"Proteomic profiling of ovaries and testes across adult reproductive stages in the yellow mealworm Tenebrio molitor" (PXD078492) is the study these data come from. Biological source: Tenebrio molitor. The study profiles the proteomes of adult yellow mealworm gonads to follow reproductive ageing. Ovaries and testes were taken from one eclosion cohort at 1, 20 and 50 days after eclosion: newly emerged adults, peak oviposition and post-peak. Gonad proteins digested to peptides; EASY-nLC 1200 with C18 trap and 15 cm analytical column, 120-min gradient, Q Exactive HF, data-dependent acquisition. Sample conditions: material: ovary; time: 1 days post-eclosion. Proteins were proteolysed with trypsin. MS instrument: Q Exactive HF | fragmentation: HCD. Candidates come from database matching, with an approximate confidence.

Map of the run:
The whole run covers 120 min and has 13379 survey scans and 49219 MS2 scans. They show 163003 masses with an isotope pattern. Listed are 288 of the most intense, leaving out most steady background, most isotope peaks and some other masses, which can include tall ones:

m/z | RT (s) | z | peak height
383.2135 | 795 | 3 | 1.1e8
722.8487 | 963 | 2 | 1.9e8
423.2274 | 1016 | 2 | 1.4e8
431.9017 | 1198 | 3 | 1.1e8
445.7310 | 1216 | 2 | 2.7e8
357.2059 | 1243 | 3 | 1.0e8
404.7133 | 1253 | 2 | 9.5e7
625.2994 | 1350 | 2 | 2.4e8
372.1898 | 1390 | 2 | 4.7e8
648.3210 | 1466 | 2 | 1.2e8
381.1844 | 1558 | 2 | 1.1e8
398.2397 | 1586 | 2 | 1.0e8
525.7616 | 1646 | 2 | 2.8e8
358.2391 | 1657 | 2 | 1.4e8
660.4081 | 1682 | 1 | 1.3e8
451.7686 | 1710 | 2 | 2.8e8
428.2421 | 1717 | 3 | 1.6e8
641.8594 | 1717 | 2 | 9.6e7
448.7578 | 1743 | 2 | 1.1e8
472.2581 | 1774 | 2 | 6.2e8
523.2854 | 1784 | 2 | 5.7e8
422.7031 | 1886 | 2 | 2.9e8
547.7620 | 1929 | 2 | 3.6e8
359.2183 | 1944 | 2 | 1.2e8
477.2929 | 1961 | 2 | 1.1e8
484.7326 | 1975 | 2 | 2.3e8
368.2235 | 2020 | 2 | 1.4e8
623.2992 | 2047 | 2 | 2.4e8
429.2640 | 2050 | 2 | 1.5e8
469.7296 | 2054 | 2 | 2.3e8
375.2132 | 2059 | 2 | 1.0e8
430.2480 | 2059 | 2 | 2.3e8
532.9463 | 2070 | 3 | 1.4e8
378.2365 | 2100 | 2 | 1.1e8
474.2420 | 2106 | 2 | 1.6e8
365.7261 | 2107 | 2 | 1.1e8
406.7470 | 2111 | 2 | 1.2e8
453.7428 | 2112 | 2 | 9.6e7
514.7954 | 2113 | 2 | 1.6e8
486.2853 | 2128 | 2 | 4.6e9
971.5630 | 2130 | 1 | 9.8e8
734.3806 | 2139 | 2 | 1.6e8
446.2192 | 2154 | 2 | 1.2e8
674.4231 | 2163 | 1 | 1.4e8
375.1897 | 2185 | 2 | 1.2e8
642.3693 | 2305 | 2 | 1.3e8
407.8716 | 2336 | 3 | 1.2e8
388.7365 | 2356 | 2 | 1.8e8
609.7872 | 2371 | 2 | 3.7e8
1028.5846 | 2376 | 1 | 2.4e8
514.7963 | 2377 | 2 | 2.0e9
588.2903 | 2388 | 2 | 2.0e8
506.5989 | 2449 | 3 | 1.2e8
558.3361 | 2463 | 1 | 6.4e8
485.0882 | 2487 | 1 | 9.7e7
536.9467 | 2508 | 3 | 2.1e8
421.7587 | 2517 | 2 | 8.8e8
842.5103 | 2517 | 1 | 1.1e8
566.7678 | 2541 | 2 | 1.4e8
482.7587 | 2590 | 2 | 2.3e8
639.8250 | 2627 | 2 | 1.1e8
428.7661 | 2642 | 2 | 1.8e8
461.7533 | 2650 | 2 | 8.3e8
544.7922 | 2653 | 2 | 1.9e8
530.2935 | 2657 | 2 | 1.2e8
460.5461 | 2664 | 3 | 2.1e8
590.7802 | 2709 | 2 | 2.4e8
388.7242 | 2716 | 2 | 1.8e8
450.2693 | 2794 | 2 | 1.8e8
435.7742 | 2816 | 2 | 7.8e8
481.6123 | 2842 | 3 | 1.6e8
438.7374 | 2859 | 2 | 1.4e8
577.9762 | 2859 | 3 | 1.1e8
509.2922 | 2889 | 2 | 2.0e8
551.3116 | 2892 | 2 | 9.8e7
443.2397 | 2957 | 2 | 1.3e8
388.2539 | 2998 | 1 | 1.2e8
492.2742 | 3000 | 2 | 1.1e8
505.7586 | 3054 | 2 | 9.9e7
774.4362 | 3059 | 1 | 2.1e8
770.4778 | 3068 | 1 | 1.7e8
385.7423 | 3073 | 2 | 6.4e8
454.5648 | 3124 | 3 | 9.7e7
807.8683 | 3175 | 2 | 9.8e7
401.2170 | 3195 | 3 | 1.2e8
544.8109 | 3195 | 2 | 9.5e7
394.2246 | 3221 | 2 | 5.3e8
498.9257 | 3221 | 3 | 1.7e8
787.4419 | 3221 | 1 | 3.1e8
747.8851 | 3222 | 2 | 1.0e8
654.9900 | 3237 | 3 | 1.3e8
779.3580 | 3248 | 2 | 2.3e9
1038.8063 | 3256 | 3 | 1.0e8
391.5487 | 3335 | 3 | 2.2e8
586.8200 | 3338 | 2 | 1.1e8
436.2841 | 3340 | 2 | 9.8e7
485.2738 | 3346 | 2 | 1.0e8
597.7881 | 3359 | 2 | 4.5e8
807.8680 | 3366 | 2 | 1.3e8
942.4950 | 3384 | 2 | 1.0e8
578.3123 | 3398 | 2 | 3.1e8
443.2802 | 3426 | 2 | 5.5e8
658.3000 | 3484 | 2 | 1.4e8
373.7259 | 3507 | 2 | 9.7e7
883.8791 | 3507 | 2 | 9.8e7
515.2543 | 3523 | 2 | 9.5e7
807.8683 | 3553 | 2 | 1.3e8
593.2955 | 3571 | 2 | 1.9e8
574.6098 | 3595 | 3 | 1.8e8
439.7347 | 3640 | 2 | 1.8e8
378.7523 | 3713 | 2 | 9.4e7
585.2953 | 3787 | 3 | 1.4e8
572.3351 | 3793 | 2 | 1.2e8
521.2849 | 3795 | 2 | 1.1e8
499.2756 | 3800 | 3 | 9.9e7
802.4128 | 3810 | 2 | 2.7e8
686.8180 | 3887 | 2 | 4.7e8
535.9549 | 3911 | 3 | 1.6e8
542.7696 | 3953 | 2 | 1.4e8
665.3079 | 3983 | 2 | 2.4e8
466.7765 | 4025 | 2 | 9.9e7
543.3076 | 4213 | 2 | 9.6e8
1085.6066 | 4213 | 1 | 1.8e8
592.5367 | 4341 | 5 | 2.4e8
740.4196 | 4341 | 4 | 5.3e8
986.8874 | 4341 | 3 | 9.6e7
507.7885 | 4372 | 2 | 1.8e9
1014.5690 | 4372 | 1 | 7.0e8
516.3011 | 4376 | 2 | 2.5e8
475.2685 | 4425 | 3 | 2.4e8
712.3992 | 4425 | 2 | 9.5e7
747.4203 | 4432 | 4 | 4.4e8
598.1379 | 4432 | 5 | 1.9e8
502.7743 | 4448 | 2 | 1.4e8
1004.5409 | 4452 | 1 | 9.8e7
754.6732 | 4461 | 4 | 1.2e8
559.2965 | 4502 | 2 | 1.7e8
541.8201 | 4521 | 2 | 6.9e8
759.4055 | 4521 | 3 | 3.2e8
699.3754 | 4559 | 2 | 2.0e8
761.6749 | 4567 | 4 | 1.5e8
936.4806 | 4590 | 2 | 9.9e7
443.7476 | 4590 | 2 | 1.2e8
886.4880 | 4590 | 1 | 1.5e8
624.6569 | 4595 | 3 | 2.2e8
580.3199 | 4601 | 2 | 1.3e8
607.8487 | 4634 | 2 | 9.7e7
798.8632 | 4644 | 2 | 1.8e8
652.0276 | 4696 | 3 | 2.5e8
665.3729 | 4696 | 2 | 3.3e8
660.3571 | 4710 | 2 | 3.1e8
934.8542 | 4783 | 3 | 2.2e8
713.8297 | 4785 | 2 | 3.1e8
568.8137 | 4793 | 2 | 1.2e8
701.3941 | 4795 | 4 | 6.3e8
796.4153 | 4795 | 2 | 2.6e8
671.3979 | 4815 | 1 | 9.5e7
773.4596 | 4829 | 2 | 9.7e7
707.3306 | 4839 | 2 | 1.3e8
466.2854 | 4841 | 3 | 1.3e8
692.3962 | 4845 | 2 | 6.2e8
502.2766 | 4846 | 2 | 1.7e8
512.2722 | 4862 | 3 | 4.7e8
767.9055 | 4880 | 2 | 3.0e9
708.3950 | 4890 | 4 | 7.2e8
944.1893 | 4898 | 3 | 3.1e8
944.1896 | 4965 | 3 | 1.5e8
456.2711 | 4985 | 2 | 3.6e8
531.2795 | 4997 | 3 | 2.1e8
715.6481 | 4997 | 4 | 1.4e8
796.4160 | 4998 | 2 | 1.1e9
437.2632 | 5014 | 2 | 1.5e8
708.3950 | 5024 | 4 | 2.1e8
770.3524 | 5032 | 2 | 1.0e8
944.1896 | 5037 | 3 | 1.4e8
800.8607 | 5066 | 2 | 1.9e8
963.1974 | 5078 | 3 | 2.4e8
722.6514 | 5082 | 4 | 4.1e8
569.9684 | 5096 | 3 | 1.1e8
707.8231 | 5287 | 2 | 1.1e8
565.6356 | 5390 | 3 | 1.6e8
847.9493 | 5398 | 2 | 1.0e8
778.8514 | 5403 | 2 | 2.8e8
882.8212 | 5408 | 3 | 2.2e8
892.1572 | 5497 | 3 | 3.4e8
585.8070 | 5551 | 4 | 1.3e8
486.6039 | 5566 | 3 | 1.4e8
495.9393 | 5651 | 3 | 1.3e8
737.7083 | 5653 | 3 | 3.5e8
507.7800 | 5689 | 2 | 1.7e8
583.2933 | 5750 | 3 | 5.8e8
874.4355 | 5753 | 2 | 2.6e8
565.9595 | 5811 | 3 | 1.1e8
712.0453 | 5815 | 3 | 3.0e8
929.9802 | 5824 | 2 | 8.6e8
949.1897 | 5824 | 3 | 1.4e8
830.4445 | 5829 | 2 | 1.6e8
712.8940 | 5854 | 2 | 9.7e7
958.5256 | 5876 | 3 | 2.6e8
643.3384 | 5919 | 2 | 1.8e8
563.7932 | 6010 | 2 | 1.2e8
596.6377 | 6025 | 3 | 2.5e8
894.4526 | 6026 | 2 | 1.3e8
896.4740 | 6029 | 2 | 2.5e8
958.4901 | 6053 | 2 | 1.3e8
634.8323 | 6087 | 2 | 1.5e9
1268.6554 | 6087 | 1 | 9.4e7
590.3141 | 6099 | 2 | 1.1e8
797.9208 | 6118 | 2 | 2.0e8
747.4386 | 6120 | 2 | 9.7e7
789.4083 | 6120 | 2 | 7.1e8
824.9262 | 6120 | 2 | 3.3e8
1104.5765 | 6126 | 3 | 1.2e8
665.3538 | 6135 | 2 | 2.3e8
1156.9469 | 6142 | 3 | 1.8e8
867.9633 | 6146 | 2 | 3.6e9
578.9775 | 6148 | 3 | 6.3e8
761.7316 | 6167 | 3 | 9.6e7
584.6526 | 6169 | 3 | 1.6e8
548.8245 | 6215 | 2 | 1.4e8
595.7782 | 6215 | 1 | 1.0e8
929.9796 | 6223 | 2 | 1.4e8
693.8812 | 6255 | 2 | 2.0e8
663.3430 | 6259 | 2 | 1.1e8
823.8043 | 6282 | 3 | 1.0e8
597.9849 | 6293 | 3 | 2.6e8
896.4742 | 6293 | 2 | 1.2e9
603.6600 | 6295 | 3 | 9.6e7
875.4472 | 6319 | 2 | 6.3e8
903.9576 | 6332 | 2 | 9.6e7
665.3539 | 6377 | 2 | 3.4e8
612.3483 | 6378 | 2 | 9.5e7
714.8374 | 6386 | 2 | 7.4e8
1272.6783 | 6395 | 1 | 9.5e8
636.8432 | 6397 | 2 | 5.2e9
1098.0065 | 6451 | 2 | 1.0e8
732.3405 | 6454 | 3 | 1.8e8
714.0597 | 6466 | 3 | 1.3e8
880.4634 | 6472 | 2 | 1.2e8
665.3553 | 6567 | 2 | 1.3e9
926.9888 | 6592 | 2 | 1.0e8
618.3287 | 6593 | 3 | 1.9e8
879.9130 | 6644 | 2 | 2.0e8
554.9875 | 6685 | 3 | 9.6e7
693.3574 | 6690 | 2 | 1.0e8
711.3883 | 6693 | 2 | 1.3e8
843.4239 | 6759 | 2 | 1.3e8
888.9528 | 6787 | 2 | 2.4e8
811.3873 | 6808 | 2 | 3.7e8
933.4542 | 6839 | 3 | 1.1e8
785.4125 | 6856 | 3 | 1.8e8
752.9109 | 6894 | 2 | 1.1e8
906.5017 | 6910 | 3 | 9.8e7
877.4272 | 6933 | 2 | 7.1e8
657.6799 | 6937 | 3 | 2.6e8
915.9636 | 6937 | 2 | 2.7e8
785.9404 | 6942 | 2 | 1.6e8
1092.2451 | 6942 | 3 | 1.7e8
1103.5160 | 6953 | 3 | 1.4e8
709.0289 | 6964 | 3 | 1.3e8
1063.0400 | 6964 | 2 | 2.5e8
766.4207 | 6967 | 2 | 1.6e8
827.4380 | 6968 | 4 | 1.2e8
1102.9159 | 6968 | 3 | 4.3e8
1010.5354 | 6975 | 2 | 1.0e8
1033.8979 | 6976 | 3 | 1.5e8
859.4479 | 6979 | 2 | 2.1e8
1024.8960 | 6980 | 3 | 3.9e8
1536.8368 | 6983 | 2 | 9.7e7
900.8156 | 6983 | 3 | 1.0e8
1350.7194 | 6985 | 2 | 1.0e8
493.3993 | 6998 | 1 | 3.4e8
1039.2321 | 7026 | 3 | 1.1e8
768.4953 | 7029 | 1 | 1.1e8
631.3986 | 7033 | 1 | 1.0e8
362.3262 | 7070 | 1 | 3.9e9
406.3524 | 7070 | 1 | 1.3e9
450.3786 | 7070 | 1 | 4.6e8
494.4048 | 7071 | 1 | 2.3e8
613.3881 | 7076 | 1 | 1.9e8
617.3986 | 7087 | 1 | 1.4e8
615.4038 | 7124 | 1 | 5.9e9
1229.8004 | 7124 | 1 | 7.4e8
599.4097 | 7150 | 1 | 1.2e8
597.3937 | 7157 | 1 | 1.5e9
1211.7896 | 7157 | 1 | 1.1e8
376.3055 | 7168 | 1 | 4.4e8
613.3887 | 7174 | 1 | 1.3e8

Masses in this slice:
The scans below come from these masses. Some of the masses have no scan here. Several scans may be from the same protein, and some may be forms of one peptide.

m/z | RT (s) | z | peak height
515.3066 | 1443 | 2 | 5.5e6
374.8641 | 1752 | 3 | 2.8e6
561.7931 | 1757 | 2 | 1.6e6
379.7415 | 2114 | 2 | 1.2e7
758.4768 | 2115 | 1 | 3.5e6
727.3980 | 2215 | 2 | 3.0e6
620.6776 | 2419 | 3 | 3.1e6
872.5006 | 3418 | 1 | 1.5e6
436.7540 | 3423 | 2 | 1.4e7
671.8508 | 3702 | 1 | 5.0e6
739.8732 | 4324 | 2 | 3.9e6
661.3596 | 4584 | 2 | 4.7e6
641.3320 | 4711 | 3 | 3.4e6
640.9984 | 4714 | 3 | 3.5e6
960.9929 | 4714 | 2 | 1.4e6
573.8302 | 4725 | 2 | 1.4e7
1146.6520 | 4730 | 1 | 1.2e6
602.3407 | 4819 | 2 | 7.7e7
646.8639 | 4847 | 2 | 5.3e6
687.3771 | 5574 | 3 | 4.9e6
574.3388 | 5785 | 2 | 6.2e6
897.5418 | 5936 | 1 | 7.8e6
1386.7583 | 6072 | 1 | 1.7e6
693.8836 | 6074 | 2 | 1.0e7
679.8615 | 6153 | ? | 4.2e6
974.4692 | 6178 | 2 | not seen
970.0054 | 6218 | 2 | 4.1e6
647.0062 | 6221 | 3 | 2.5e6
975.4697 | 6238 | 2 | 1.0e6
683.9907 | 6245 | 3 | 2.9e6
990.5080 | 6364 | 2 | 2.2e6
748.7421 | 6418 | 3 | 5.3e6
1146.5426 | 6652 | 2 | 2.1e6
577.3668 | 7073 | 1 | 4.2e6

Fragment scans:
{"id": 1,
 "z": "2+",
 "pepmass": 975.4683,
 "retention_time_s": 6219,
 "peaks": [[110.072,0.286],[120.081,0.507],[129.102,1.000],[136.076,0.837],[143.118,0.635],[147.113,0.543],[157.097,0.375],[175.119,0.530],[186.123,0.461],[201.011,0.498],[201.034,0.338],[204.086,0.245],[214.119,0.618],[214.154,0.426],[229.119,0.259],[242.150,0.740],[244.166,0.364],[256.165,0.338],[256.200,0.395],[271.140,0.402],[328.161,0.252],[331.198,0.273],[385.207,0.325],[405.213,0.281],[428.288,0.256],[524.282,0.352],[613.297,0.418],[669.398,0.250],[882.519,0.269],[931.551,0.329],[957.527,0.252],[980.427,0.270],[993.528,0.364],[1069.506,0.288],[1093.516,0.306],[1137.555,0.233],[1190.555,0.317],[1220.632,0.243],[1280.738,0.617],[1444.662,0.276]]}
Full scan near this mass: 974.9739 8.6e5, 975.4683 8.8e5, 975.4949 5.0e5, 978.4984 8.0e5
Annotated peaks: -
Peptide call: unidentified

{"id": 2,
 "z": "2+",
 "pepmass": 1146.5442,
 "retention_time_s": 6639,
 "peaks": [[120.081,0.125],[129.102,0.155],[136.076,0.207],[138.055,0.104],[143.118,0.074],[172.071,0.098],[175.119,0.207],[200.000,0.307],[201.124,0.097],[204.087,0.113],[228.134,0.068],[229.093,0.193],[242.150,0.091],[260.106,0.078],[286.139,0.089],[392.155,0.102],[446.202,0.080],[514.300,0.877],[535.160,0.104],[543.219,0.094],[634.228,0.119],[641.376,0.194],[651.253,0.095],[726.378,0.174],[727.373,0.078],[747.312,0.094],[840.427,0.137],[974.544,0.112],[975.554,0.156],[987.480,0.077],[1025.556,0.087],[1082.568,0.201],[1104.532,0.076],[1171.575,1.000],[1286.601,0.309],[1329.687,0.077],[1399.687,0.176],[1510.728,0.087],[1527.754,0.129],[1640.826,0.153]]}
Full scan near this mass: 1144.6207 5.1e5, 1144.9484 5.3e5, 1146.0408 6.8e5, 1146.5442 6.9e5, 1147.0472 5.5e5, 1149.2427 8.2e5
Annotated peaks: 120.081 imm. F; 136.076 imm. Y; 172.071 b2; 175.119 y1; 229.093 b3; 242.150 int(LQ); 260.106 int(C(+57.02)V); 392.155 b4; 446.202 int(PSFN); 514.300 y4; 535.160 b5-NH3; 634.228 b6-NH3; 651.253 b6; 726.378 y6; 747.312 b7-NH3; 840.427 y7; 1171.575 y10; 1286.601 y11; 1399.687 y12; 1510.728 y13-NH3; 1527.754 y13; 1640.826 y14
Peptide call: NGGYC(+57.02)VLQIDPSFNPDPIER isolated at M+1 (confidence 0.99)

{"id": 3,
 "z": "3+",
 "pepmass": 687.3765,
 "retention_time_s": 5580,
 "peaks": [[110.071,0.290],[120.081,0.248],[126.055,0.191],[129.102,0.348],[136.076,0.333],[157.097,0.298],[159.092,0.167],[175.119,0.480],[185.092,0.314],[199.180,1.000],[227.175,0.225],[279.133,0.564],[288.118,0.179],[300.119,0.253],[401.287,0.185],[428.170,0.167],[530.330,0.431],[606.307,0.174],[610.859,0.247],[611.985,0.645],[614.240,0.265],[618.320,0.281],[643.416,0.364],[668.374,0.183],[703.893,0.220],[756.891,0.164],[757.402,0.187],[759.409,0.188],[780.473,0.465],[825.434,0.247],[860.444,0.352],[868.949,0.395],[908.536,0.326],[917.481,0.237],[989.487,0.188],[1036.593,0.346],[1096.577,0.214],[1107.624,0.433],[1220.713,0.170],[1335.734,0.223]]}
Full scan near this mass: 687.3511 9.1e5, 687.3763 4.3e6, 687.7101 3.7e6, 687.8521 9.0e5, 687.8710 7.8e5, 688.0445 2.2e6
Annotated peaks: 110.071 imm. H; 157.097 int(PS-CO); 175.119 y1; 185.092 int(PS); 199.180 a2; 227.175 b2; 300.119 int(PSD); 401.287 y3; 530.330 y4; 610.859 y10++; 611.985 y16+++; 614.240 int(PSDQAD); 643.416 y5; 668.374 y11++; 703.893 y12++; 756.891 b14-H2O++; 759.409 y13-NH3++; 780.473 y6; 825.434 y14++; 860.444 y15-NH3++; 868.949 y15++; 908.536 y7; 917.481 y16++; 1036.593 y8; 1107.624 y9; 1220.713 y10; 1335.734 y11
Peptide call: LIPSDQADLAQQHIELIR (confidence 0.99)

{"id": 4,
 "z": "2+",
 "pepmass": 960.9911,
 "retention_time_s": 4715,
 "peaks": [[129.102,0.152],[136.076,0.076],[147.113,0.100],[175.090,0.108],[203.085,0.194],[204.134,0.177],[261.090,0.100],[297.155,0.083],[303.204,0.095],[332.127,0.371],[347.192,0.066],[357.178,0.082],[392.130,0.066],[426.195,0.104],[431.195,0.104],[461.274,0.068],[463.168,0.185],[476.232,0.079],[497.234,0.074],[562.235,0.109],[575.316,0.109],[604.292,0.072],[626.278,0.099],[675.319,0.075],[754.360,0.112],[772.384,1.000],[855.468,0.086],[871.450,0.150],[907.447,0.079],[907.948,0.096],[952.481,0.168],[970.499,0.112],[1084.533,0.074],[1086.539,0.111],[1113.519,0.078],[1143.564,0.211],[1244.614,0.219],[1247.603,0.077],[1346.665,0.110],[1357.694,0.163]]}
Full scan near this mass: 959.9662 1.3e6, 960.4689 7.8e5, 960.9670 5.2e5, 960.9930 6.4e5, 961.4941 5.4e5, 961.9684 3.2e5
Annotated peaks: 129.102 y1-H2O; 136.076 imm. Y; 147.113 y1; 204.134 y2; 303.204 y3; 461.274 y5; 575.316 y6; 855.468 b8; 952.481 prec-NH3++; 970.499 b9; 1084.533 b10; 1247.603 b11; 1346.665 b12
Peptide call: RAEISNAIDNYVNGTVGK (confidence 0.99)
Likely also present: AMEMVLTGSQVPAQEAEK (2+, m/z 959.97): 203.085 b2; 332.127 b3; 347.192 y3; 463.168 b4; 476.232 y4; 562.235 b5; 604.292 y5; 675.319 b6; 772.384 y7; 871.450 y8; 1086.539 y10; 1143.564 y11; 1244.614 y12; 1357.694 y13

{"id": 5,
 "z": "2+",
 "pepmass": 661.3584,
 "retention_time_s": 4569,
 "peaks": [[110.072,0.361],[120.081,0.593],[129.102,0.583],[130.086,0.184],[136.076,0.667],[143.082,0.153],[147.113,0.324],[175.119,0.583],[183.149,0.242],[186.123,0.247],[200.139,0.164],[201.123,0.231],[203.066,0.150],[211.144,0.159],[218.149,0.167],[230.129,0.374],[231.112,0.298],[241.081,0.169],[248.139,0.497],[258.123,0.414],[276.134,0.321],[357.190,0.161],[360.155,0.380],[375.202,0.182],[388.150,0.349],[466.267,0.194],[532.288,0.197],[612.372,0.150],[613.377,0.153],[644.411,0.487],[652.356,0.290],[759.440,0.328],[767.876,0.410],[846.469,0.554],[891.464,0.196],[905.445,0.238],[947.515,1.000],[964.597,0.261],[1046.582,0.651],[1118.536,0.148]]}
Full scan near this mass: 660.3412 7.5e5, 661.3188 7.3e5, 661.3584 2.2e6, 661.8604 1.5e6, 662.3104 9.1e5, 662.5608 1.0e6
Annotated peaks: 120.081 imm. F; 143.082 int(AA); 175.119 y1; 201.123 int(VT); 203.066 int(SD); 248.139 a2; 258.123 b2-H2O; 276.134 b2; 357.190 b3-H2O; 375.202 b3; 644.411 y6; 652.356 prec-H2O++; 759.440 y7; 846.469 y8; 947.515 y9; 1046.582 y10
Peptide call: QFVTSDAATIIR (confidence 0.99)

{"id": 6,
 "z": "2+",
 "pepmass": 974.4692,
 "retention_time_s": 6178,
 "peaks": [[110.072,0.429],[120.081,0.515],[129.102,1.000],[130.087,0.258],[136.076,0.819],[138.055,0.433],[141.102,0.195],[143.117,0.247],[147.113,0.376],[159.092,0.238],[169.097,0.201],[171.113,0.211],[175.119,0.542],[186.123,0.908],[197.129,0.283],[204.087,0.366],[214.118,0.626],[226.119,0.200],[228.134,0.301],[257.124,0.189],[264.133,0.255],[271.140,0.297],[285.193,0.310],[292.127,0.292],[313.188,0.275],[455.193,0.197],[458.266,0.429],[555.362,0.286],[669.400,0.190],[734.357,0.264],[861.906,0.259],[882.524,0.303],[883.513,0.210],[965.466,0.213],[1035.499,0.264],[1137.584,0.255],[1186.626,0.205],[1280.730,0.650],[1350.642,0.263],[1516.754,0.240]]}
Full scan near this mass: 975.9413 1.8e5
Annotated peaks: 129.102 y1-H2O; 130.087 y1-NH3; 147.113 y1; 186.123 a2; 214.118 b2; 271.140 b3; 313.188 int(ALQ); 734.357 y6; 965.466 prec-H2O++; 1035.499 y9; 1350.642 y12
Peptide call: NVGVDIDAESTIC(+57.02)DALQK (confidence 0.90)

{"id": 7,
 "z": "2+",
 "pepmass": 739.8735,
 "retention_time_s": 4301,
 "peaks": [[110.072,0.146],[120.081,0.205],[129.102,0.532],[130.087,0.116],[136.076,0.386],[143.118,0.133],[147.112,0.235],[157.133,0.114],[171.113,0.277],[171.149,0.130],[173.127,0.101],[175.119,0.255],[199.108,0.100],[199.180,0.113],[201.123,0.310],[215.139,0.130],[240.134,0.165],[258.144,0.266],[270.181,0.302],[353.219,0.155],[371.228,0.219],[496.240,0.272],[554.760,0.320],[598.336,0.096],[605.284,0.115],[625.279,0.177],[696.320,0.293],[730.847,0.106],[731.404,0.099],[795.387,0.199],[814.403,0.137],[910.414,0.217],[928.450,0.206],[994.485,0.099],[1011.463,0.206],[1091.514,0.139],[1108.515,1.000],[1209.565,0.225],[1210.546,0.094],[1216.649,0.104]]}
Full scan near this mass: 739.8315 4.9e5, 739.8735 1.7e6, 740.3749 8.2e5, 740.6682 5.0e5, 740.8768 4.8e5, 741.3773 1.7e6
Annotated peaks: 129.102 y1-H2O; 130.087 y1-NH3; 136.076 imm. Y; 143.118 a2; 147.112 y1; 171.113 b2; 173.127 int(VT-CO); 199.108 int(TP); 201.123 int(VT); 258.144 y2-H2O; 270.181 b3; 353.219 b4-H2O; 371.228 b4; 496.240 y4; 554.760 y10++; 605.284 y11++; 625.279 y5; 696.320 y6; 795.387 y7; 910.414 y8; 1011.463 y9; 1108.515 y10; 1209.565 y11
Peptide call: LGVTPTDVAEGYEK (confidence 0.99)

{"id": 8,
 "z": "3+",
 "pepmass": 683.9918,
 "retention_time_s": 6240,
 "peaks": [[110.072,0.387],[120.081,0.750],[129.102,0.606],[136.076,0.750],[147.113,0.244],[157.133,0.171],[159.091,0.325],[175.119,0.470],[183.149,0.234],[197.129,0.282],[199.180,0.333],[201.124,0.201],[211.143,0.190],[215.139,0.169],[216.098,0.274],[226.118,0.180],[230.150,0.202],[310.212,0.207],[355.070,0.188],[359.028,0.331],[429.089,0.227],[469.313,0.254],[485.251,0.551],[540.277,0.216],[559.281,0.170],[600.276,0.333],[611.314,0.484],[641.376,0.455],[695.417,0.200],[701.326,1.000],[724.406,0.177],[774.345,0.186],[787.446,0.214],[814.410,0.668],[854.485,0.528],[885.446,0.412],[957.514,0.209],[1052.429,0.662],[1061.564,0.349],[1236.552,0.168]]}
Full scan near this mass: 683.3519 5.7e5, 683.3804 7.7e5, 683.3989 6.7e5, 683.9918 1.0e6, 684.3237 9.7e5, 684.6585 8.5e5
Annotated peaks: 110.072 imm. H; 120.081 imm. F; 136.076 imm. Y; 175.119 y1; 197.129 int(IT-H2O); 215.139 int(IT); 485.251 y3; 600.276 y4; 701.326 y5; 774.345 b7; 814.410 y6; 885.446 y7; 1052.429 b9; 1236.552 b11
Peptide call: AFTHTSEYDLAITDYFR (confidence 0.99)

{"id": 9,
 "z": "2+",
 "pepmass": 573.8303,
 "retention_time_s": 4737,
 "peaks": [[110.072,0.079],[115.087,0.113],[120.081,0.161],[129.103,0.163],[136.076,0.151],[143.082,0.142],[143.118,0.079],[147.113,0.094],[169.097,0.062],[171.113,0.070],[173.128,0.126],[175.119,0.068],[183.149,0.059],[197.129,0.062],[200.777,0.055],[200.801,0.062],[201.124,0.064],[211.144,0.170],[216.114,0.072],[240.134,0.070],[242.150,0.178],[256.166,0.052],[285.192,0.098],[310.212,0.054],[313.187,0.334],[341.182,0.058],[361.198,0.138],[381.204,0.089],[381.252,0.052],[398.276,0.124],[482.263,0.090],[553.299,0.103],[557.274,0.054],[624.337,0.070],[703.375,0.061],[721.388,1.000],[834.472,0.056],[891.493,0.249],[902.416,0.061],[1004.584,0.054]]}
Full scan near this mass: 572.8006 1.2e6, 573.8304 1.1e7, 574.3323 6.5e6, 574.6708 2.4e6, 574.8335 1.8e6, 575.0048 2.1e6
Annotated peaks: 115.087 a2; 120.081 imm. F; 129.103 y1-H2O; 143.082 b2; 143.118 int(LG-CO); 147.113 y1; 169.097 int(PA); 171.113 int(LG); 183.149 int(LP-CO); 211.144 int(LP); 240.134 int(PAA); 242.150 int(ALG); 256.166 b3; 285.192 a4; 313.187 b4; 341.182 int(PAAT); 361.198 y7++; 381.252 int(LGLP); 482.263 y4; 553.299 y5; 624.337 y6; 703.375 y7-H2O; 721.388 y7; 834.472 y8; 891.493 y9; 1004.584 y10
Peptide call: AALGLPAATSFK (confidence 0.99)

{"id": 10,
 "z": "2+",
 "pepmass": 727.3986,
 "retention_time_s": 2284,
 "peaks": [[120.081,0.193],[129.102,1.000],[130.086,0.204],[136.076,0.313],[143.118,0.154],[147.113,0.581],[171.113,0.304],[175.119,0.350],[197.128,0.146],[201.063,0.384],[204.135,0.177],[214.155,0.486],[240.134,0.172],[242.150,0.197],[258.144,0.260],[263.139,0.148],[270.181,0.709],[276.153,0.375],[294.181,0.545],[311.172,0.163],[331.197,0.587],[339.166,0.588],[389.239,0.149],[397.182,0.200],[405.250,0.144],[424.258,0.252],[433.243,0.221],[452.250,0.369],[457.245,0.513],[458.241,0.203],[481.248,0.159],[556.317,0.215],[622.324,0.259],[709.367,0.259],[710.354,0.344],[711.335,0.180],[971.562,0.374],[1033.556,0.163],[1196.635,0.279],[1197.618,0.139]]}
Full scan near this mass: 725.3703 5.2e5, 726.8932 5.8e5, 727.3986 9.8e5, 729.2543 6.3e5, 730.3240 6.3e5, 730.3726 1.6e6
Annotated peaks: 136.076 imm. Y; 175.119 y1; 240.134 b2-NH3; 1033.556 y10; 1196.635 y11
Peptide call: KQYSAGTSQLTLR isolated at M+1 (confidence 0.80); else none of these (confidence 0.20)

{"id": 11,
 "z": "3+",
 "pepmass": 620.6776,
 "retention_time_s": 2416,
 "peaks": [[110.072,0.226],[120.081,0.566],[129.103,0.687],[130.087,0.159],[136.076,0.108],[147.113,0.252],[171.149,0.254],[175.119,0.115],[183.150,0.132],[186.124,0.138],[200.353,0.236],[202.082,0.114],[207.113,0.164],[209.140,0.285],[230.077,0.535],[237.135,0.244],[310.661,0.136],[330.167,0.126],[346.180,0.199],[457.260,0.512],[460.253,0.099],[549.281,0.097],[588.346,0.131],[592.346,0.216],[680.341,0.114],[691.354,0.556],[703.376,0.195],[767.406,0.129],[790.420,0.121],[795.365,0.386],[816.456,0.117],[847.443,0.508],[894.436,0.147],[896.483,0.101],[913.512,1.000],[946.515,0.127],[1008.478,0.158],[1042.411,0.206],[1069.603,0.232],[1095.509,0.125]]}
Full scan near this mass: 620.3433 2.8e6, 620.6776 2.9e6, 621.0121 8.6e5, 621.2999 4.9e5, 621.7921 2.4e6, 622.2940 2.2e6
Annotated peaks: 110.072 imm. H; 129.103 y1-H2O; 130.087 y1-NH3; 147.113 y1; 209.140 a2; 237.135 b2; 310.661 b7++; 346.180 b8++; 457.260 y8++; 460.253 y4; 549.281 b6; 588.346 y5; 691.354 b8; 703.376 y6; 790.420 b9; 816.456 y7; 847.443 b10; 896.483 y8-NH3; 913.512 y8; 946.515 b11; 1069.603 y10
Peptide call: HVSPAGAAVGVPLDKNQAK isolated at M+1 (confidence 0.99)

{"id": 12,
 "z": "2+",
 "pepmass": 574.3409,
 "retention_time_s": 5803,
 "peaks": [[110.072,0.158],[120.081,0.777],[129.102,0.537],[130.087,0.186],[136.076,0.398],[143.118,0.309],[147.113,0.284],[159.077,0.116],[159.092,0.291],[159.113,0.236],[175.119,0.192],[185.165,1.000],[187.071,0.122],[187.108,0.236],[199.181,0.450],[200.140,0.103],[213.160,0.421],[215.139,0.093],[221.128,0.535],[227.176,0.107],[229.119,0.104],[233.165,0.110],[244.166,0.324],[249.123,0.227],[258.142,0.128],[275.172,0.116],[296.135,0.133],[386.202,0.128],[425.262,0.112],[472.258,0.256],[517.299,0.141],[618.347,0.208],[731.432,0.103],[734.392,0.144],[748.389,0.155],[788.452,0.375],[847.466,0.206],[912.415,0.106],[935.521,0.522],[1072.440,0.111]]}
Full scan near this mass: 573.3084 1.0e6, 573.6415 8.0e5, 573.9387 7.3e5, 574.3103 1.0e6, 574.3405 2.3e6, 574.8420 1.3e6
Annotated peaks: 120.081 imm. F; 129.102 y1-H2O; 130.087 y1-NH3; 147.113 y1; 185.165 a2; 213.160 b2; 215.139 int(LT); 258.142 y2-NH3; 275.172 y2; 386.202 y3-H2O; 517.299 y4; 618.347 y5; 731.432 y6; 788.452 y7; 935.521 y8
Peptide call: VLFGLTLEQK (confidence 0.99)

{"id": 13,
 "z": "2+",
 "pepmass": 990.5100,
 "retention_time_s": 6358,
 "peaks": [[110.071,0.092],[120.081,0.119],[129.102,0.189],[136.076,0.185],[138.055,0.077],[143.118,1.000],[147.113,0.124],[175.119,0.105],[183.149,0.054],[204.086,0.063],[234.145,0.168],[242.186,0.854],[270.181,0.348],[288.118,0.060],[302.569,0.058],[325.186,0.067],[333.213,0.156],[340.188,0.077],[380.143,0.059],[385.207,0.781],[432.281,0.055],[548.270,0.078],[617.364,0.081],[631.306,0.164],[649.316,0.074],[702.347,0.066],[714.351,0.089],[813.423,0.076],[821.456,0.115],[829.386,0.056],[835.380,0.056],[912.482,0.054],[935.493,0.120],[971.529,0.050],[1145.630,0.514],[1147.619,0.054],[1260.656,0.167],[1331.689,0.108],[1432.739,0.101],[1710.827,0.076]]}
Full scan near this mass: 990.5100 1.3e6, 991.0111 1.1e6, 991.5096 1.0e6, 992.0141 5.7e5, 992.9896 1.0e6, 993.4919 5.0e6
Annotated peaks: 136.076 imm. Y; 175.119 y1; 288.118 int(ADT); 385.207 b3; 548.270 b4; 835.380 b7; 935.493 y8; 1145.630 y10; 1432.739 y13
Peptide call: (+42.01)-LTQYADTLPGLEQYAVR (confidence 0.35); else (+42.01)-LTQYATDLPGLEQYAVR (confidence 0.05); else none of these (confidence 0.60)

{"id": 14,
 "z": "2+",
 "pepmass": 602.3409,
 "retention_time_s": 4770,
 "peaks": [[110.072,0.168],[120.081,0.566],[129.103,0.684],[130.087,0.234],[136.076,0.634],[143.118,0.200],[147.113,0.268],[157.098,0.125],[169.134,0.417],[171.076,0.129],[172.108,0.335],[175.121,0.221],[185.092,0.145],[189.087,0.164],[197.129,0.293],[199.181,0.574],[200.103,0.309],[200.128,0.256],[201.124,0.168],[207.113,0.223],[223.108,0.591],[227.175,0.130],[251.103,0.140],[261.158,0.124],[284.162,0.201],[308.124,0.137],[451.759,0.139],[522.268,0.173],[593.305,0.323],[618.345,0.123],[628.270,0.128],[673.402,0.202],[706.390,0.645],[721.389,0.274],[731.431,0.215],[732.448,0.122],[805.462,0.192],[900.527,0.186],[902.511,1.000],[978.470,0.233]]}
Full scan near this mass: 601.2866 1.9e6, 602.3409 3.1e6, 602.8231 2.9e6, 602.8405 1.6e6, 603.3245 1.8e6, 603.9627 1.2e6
Annotated peaks: 120.081 imm. F; 129.103 y1-H2O; 130.087 y1-NH3; 147.113 y1; 172.108 a2; 200.103 b2; 721.389 y7; 805.462 b9-H2O
Peptide call: (+57.02)-AALGLPAATSFK (confidence 0.30); else none of these (confidence 0.70)

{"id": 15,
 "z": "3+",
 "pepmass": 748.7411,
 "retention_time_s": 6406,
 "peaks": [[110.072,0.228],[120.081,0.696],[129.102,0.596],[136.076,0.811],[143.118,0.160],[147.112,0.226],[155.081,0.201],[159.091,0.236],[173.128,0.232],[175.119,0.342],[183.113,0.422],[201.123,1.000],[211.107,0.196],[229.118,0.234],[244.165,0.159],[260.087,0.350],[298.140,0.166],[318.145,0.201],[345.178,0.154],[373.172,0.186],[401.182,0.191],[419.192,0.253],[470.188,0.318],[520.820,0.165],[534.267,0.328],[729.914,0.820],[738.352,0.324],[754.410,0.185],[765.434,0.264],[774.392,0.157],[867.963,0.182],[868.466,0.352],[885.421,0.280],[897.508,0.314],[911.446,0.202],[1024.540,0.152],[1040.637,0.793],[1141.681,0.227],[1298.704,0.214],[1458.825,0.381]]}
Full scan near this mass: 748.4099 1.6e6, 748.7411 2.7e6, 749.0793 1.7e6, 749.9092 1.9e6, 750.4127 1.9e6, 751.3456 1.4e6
Annotated peaks: 129.102 y1-H2O; 136.076 imm. Y; 147.112 y1; 155.081 int(PG); 201.123 a2; 211.107 b2-H2O; 229.118 b2; 260.087 int(SDG); 298.140 b3-H2O; 318.145 int(PGY); 373.172 int(SDGI); 419.192 int(PGYT); 470.188 b5-H2O; 520.820 y9++; 729.914 y13++; 765.434 y14++; 1040.637 y9; 1141.681 y10; 1458.825 y13
Peptide call: EVSDGIIAPGYTPEALEILKK isolated at M+1 (confidence 0.90)

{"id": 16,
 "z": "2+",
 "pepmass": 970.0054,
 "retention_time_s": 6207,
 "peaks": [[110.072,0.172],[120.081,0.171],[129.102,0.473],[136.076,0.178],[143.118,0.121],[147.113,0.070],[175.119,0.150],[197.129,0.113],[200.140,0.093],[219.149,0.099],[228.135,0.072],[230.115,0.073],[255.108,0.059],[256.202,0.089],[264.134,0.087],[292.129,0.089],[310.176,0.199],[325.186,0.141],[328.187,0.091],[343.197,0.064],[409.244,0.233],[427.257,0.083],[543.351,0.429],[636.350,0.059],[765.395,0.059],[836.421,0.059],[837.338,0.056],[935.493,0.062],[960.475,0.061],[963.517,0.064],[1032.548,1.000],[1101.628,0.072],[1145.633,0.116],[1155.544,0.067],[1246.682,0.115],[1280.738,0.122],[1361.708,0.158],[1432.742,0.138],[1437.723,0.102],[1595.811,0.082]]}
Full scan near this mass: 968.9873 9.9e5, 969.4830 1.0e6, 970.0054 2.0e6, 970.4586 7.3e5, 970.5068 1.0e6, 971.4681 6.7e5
Annotated peaks: 136.076 imm. Y; 175.119 y1; 197.129 b2-H2O; 230.115 int(TQ); 264.134 int(QY-CO); 292.129 int(QY); 325.186 b3-H2O; 343.197 b3; 636.350 y5; 765.395 y6; 935.493 y8; 1032.548 y9; 1145.633 y10; 1246.682 y11; 1361.708 y12; 1432.742 y13; 1595.811 y14
Peptide call: LTQYADTLPGLEQYAVR isolated at M+1 (confidence 0.99)

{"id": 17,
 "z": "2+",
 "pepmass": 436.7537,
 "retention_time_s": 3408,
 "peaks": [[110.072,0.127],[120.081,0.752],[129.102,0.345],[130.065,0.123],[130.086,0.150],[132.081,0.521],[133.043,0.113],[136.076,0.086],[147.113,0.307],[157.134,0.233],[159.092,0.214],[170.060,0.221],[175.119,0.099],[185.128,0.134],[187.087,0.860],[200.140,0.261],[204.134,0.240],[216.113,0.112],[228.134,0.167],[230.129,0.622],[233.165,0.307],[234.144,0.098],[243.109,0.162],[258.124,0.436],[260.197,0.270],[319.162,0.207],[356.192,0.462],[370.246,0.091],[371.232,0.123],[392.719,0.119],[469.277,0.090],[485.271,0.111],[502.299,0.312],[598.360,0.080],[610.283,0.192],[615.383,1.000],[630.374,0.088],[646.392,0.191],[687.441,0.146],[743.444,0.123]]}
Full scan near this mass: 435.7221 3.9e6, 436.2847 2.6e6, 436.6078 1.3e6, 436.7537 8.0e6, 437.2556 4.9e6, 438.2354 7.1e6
Annotated peaks: 129.102 y1-H2O; 130.086 y1-NH3; 147.113 y1; 159.092 imm. W; 230.129 a2; 258.124 b2; 260.197 y2; 356.192 int(LNQ); 370.246 y3-H2O; 371.232 y3-NH3; 392.719 y6-NH3++; 469.277 int(LNQL); 485.271 y4-NH3; 502.299 y4; 598.360 y5-NH3; 615.383 y5
Peptide call: AWLNQLK (confidence 0.98)

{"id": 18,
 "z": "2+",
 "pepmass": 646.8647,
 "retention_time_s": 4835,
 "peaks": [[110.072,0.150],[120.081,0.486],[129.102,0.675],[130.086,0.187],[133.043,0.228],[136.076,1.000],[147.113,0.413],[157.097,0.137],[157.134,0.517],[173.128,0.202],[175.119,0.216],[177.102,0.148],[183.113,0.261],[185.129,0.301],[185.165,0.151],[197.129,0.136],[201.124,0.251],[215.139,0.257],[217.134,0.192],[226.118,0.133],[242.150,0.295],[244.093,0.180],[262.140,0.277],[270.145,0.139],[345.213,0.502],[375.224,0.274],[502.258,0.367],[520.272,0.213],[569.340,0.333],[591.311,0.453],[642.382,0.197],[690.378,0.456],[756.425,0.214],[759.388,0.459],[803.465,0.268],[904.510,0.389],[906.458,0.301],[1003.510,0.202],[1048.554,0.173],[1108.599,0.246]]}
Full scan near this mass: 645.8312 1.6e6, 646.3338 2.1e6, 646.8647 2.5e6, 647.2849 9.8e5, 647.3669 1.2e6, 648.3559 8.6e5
Annotated peaks: 120.081 imm. F; 129.102 y1-H2O; 130.086 y1-NH3; 147.113 y1; 157.134 a2; 185.129 b2; 197.129 int(TL-H2O); 201.124 y2-NH3; 215.139 int(TL); 242.150 b3; 502.258 y6-H2O; 520.272 y6; 591.311 y7; 690.378 y8; 803.465 y9; 904.510 y10; 1108.599 y12
Peptide call: ALGFTLVASGGTAK (confidence 0.99)
Likely also present: LSSPFGDELPTK (2+, m/z 645.83): 345.213 y3; 759.388 y7; 906.458 y8; 1003.510 y9

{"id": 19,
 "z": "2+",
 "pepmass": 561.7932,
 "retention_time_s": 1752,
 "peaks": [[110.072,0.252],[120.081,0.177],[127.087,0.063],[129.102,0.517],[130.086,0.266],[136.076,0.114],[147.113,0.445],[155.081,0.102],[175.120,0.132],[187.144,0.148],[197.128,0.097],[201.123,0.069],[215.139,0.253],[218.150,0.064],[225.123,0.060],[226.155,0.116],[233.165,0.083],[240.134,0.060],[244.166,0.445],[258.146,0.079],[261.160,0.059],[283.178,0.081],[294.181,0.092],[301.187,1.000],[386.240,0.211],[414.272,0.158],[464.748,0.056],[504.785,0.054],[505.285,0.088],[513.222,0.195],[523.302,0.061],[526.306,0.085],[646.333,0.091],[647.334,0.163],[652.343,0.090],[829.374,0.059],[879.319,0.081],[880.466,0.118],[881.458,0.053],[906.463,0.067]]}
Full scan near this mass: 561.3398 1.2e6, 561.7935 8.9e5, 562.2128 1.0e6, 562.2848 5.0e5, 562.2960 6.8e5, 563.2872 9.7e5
Annotated peaks: 110.072 imm. H; 129.102 y1-H2O; 130.086 y1-NH3; 147.113 y1; 201.123 y2-NH3; 215.139 a2; 218.150 y2; 225.123 b2-H2O; 240.134 int(PAA); 386.240 y4; 523.302 y5; 652.343 y6
Peptide call: ELDIEHPAAK (confidence 0.99)

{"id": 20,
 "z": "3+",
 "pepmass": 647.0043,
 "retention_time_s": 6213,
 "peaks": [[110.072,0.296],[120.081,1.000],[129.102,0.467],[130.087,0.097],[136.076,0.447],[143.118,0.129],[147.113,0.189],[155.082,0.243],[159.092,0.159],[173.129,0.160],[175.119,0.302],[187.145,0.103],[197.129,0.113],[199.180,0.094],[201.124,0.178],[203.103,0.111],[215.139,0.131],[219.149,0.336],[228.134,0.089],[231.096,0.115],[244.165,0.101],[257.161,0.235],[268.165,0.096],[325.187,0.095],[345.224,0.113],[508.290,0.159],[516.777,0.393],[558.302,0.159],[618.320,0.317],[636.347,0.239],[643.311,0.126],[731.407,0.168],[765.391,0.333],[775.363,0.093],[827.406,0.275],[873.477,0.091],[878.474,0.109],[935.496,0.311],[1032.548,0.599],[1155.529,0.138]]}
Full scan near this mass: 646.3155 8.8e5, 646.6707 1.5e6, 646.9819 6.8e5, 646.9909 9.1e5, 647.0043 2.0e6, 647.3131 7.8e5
Annotated peaks: 136.076 imm. Y; 155.082 int(PG); 175.119 y1; 187.145 a2; 197.129 b2-H2O; 215.139 b2; 257.161 y2-NH3; 268.165 int(LPG); 325.187 b3-H2O; 345.224 y3; 508.290 y4; 516.777 y9++; 636.347 y5; 765.391 y6; 775.363 b7-H2O; 878.474 y7; 935.496 y8; 1032.548 y9
Peptide call: LTQYADTLPGLEQYAVR isolated at M+1 (confidence 0.99)

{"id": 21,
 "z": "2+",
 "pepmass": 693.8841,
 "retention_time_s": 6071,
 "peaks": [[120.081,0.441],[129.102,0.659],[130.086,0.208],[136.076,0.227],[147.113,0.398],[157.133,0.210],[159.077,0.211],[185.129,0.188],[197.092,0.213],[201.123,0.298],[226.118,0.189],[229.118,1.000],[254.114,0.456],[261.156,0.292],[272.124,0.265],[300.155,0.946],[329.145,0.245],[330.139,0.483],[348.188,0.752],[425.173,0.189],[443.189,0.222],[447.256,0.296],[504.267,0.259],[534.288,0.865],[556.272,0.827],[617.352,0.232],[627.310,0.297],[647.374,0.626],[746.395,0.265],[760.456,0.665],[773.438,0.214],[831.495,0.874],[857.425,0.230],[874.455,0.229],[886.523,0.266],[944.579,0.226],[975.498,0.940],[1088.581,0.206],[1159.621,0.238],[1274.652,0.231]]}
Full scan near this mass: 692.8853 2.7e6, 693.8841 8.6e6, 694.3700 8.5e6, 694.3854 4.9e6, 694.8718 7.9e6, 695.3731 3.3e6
Annotated peaks: 129.102 y1-H2O; 130.086 y1-NH3; 147.113 y1; 157.133 int(LA-CO); 159.077 int(TG); 185.129 int(LA); 197.092 b2-H2O; 201.123 int(LS); 254.114 b3-H2O; 261.156 y2; 272.124 b3; 329.145 b4; 330.139 int(TGGN); 348.188 y3; 443.189 b5; 447.256 y4; 534.288 y5; 556.272 b6; 627.310 b7; 647.374 y6; 760.456 y7; 831.495 y8; 944.579 y9
Peptide call: (+42.01)-ATGGNLALLSVSNK (confidence 0.99)
Likely also present: IDALTQELDELK (2+, m/z 694.37): 229.118 b2; 300.155 b3; 504.267 y4; 617.352 y5; 746.395 y6; 874.455 y7; 975.498 y8; 1088.581 y9; 1159.621 y10; 1274.652 y11

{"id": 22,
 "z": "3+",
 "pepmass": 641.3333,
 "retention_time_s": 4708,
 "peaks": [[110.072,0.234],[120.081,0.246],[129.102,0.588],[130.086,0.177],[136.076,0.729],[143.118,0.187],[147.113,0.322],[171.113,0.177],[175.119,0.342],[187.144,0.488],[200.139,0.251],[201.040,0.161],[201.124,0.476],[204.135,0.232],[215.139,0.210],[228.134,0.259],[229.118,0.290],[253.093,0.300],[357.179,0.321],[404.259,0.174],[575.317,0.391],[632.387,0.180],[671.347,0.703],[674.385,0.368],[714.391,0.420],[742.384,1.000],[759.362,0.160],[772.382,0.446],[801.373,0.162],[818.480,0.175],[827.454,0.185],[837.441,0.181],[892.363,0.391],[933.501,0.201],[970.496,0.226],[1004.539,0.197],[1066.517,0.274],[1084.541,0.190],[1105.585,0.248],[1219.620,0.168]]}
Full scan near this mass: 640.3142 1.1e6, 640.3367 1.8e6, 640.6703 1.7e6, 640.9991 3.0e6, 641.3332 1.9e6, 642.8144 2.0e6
Annotated peaks: 129.102 y1-H2O; 130.086 y1-NH3; 136.076 imm. Y; 147.113 y1; 201.124 int(IS); 204.135 y2; 229.118 int(ID); 575.317 y6; 671.347 b6; 674.385 y7; 714.391 a7; 742.384 b7; 837.441 y8; 970.496 b9; 1066.517 y10; 1084.541 b10
Peptide call: RAEISNAIDNYVNGTVGK isolated at M+1 (confidence 0.99)

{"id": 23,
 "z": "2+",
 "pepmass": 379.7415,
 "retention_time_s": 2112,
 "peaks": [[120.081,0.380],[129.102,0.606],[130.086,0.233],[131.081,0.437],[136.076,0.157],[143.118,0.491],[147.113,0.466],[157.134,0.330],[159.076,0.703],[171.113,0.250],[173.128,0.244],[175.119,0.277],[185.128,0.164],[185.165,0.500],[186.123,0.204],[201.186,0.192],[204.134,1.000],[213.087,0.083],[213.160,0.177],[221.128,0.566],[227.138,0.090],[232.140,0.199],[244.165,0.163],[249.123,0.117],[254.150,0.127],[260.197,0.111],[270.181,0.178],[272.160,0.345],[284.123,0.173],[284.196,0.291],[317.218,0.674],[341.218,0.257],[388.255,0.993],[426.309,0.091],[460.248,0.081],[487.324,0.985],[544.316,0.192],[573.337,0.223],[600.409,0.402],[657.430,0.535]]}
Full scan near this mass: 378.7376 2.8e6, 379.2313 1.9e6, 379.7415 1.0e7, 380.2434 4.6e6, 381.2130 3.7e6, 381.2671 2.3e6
Annotated peaks: 129.102 y1-H2O; 130.086 y1-NH3; 131.081 a2; 143.118 int(GL-CO); 147.113 y1; 157.134 int(AL-CO); 159.076 b2; 171.113 int(GL); 185.128 int(AL); 185.165 int(LV-CO); 186.123 y2-H2O; 204.134 y2; 213.160 int(LV); 244.165 y5++; 254.150 b3-H2O; 270.181 int(GLV); 272.160 b3; 284.196 int(LVA); 317.218 y3; 341.218 int(GLVA); 388.255 y4; 487.324 y5; 600.409 y6; 657.430 y7
Peptide call: TGLVALGK (confidence 0.99)

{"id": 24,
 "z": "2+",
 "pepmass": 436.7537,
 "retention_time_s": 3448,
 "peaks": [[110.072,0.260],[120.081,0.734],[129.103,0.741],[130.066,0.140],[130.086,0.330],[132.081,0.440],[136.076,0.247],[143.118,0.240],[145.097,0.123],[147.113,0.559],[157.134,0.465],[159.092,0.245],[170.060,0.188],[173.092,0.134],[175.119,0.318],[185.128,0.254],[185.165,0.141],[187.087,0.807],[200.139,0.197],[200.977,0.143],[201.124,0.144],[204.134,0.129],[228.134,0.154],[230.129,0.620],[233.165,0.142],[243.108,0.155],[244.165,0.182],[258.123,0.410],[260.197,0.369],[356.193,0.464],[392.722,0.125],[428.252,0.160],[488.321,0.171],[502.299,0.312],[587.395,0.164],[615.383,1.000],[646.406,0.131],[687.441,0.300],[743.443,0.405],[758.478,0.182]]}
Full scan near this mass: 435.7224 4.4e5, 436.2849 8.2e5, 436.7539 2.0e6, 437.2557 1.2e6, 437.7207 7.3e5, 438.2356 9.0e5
The same precursor as scan 17. The peaks in common include that scan's b2, y1, y2, y4 and y5.
Annotated peaks: 129.103 y1-H2O; 130.086 y1-NH3; 147.113 y1; 159.092 imm. W; 230.129 a2; 258.123 b2; 260.197 y2; 356.193 int(LNQ); 392.722 y6-NH3++; 502.299 y4; 615.383 y5
Peptide call: AWLNQLK (confidence 0.95)

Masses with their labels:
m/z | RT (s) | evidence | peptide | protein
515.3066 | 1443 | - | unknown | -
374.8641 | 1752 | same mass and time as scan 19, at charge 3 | ELDIEHPAAK | T-complex protein 1 subunit theta (A0A8J6H7I4)
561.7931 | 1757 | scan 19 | ELDIEHPAAK | T-complex protein 1 subunit theta (A0A8J6H7I4)
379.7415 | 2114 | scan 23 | TGLVALGK | Bifunctional purine biosynthesis protein ATIC (A0A8J6H7R5)
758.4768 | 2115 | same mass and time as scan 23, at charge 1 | TGLVALGK | Bifunctional purine biosynthesis protein ATIC (A0A8J6H7R5)
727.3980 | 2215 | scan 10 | KQYSAGTSQLTLR isolated at M+1 (uncertain) | Bifunctional purine biosynthesis protein ATIC (A0A8J6H7R5), if the peptide is right
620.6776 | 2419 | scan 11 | HVSPAGAAVGVPLDKNQAK isolated at M+1 | Bifunctional purine biosynthesis protein ATIC (A0A8J6H7R5)
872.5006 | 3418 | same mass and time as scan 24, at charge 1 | AWLNQLK | Bifunctional purine biosynthesis protein ATIC (A0A8J6H7R5)
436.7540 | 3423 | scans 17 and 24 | AWLNQLK | Bifunctional purine biosynthesis protein ATIC (A0A8J6H7R5)
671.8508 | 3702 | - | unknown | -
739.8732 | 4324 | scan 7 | LGVTPTDVAEGYEK | T-complex protein 1 subunit theta (A0A8J6H7I4)
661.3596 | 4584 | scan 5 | QFVTSDAATIIR | T-complex protein 1 subunit theta (A0A8J6H7I4)
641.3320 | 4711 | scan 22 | RAEISNAIDNYVNGTVGK isolated at M+1 | Bifunctional purine biosynthesis protein ATIC (A0A8J6H7R5)
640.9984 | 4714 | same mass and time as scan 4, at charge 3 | RAEISNAIDNYVNGTVGK | Bifunctional purine biosynthesis protein ATIC (A0A8J6H7R5)
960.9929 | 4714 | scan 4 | RAEISNAIDNYVNGTVGK | Bifunctional purine biosynthesis protein ATIC (A0A8J6H7R5)
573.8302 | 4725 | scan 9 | AALGLPAATSFK | Bifunctional purine biosynthesis protein ATIC (A0A8J6H7R5)
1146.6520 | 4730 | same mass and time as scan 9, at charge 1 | AALGLPAATSFK | Bifunctional purine biosynthesis protein ATIC (A0A8J6H7R5)
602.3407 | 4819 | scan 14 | (+57.02)-AALGLPAATSFK (only a guess) | Bifunctional purine biosynthesis protein ATIC (A0A8J6H7R5), if the peptide is right
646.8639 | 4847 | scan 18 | ALGFTLVASGGTAK | Bifunctional purine biosynthesis protein ATIC (A0A8J6H7R5)
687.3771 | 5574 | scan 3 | LIPSDQADLAQQHIELIR | Bifunctional purine biosynthesis protein ATIC (A0A8J6H7R5)
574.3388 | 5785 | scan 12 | VLFGLTLEQK | Bifunctional purine biosynthesis protein ATIC (A0A8J6H7R5)
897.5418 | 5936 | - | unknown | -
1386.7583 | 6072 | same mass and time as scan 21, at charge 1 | (+42.01)-ATGGNLALLSVSNK | Bifunctional purine biosynthesis protein ATIC (A0A8J6H7R5)
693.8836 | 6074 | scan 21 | (+42.01)-ATGGNLALLSVSNK | Bifunctional purine biosynthesis protein ATIC (A0A8J6H7R5)
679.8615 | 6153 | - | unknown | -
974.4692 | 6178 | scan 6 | NVGVDIDAESTIC(+57.02)DALQK | T-complex protein 1 subunit theta (A0A8J6H7I4)
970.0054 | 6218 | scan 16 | LTQYADTLPGLEQYAVR isolated at M+1 | T-complex protein 1 subunit theta (A0A8J6H7I4)
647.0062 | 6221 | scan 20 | LTQYADTLPGLEQYAVR isolated at M+1 | T-complex protein 1 subunit theta (A0A8J6H7I4)
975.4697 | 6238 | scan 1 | unknown | -
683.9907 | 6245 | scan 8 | AFTHTSEYDLAITDYFR | Bifunctional purine biosynthesis protein ATIC (A0A8J6H7R5)
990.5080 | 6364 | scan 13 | (+42.01)-LTQYADTLPGLEQYAVR (only a guess) | T-complex protein 1 subunit theta (A0A8J6H7I4), if the peptide is right
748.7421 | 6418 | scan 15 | EVSDGIIAPGYTPEALEILKK isolated at M+1 | Bifunctional purine biosynthesis protein ATIC (A0A8J6H7R5)
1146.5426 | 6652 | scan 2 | NGGYC(+57.02)VLQIDPSFNPDPIER isolated at M+1 | Bifunctional purine biosynthesis protein ATIC (A0A8J6H7R5)
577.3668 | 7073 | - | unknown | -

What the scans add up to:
- Scans 2, 3, 4, 8, 9, 11, 12, 15, 17, 18, 21, 22, 23 and 24: 12 peptides of Bifunctional purine biosynthesis protein ATIC (GEV33_013507, A0A8J6H7R5). These scans cover residues 2-23, 27-40, 81-98, 179-195, 256-286, 337-357, 360-379, 381-390, 485-502 and 527-533 of its 5884 residues. Scans 10 and 14 may belong here too.
- Scans 5, 6, 7, 16, 19 and 20: 5 peptides of T-complex protein 1 subunit theta (GEV33_013125, A0A8J6H7I4). These scans cover residues 63-84, 121-134, 423-439 and 477-494 of its 544 residues. Scan 13 may belong here too.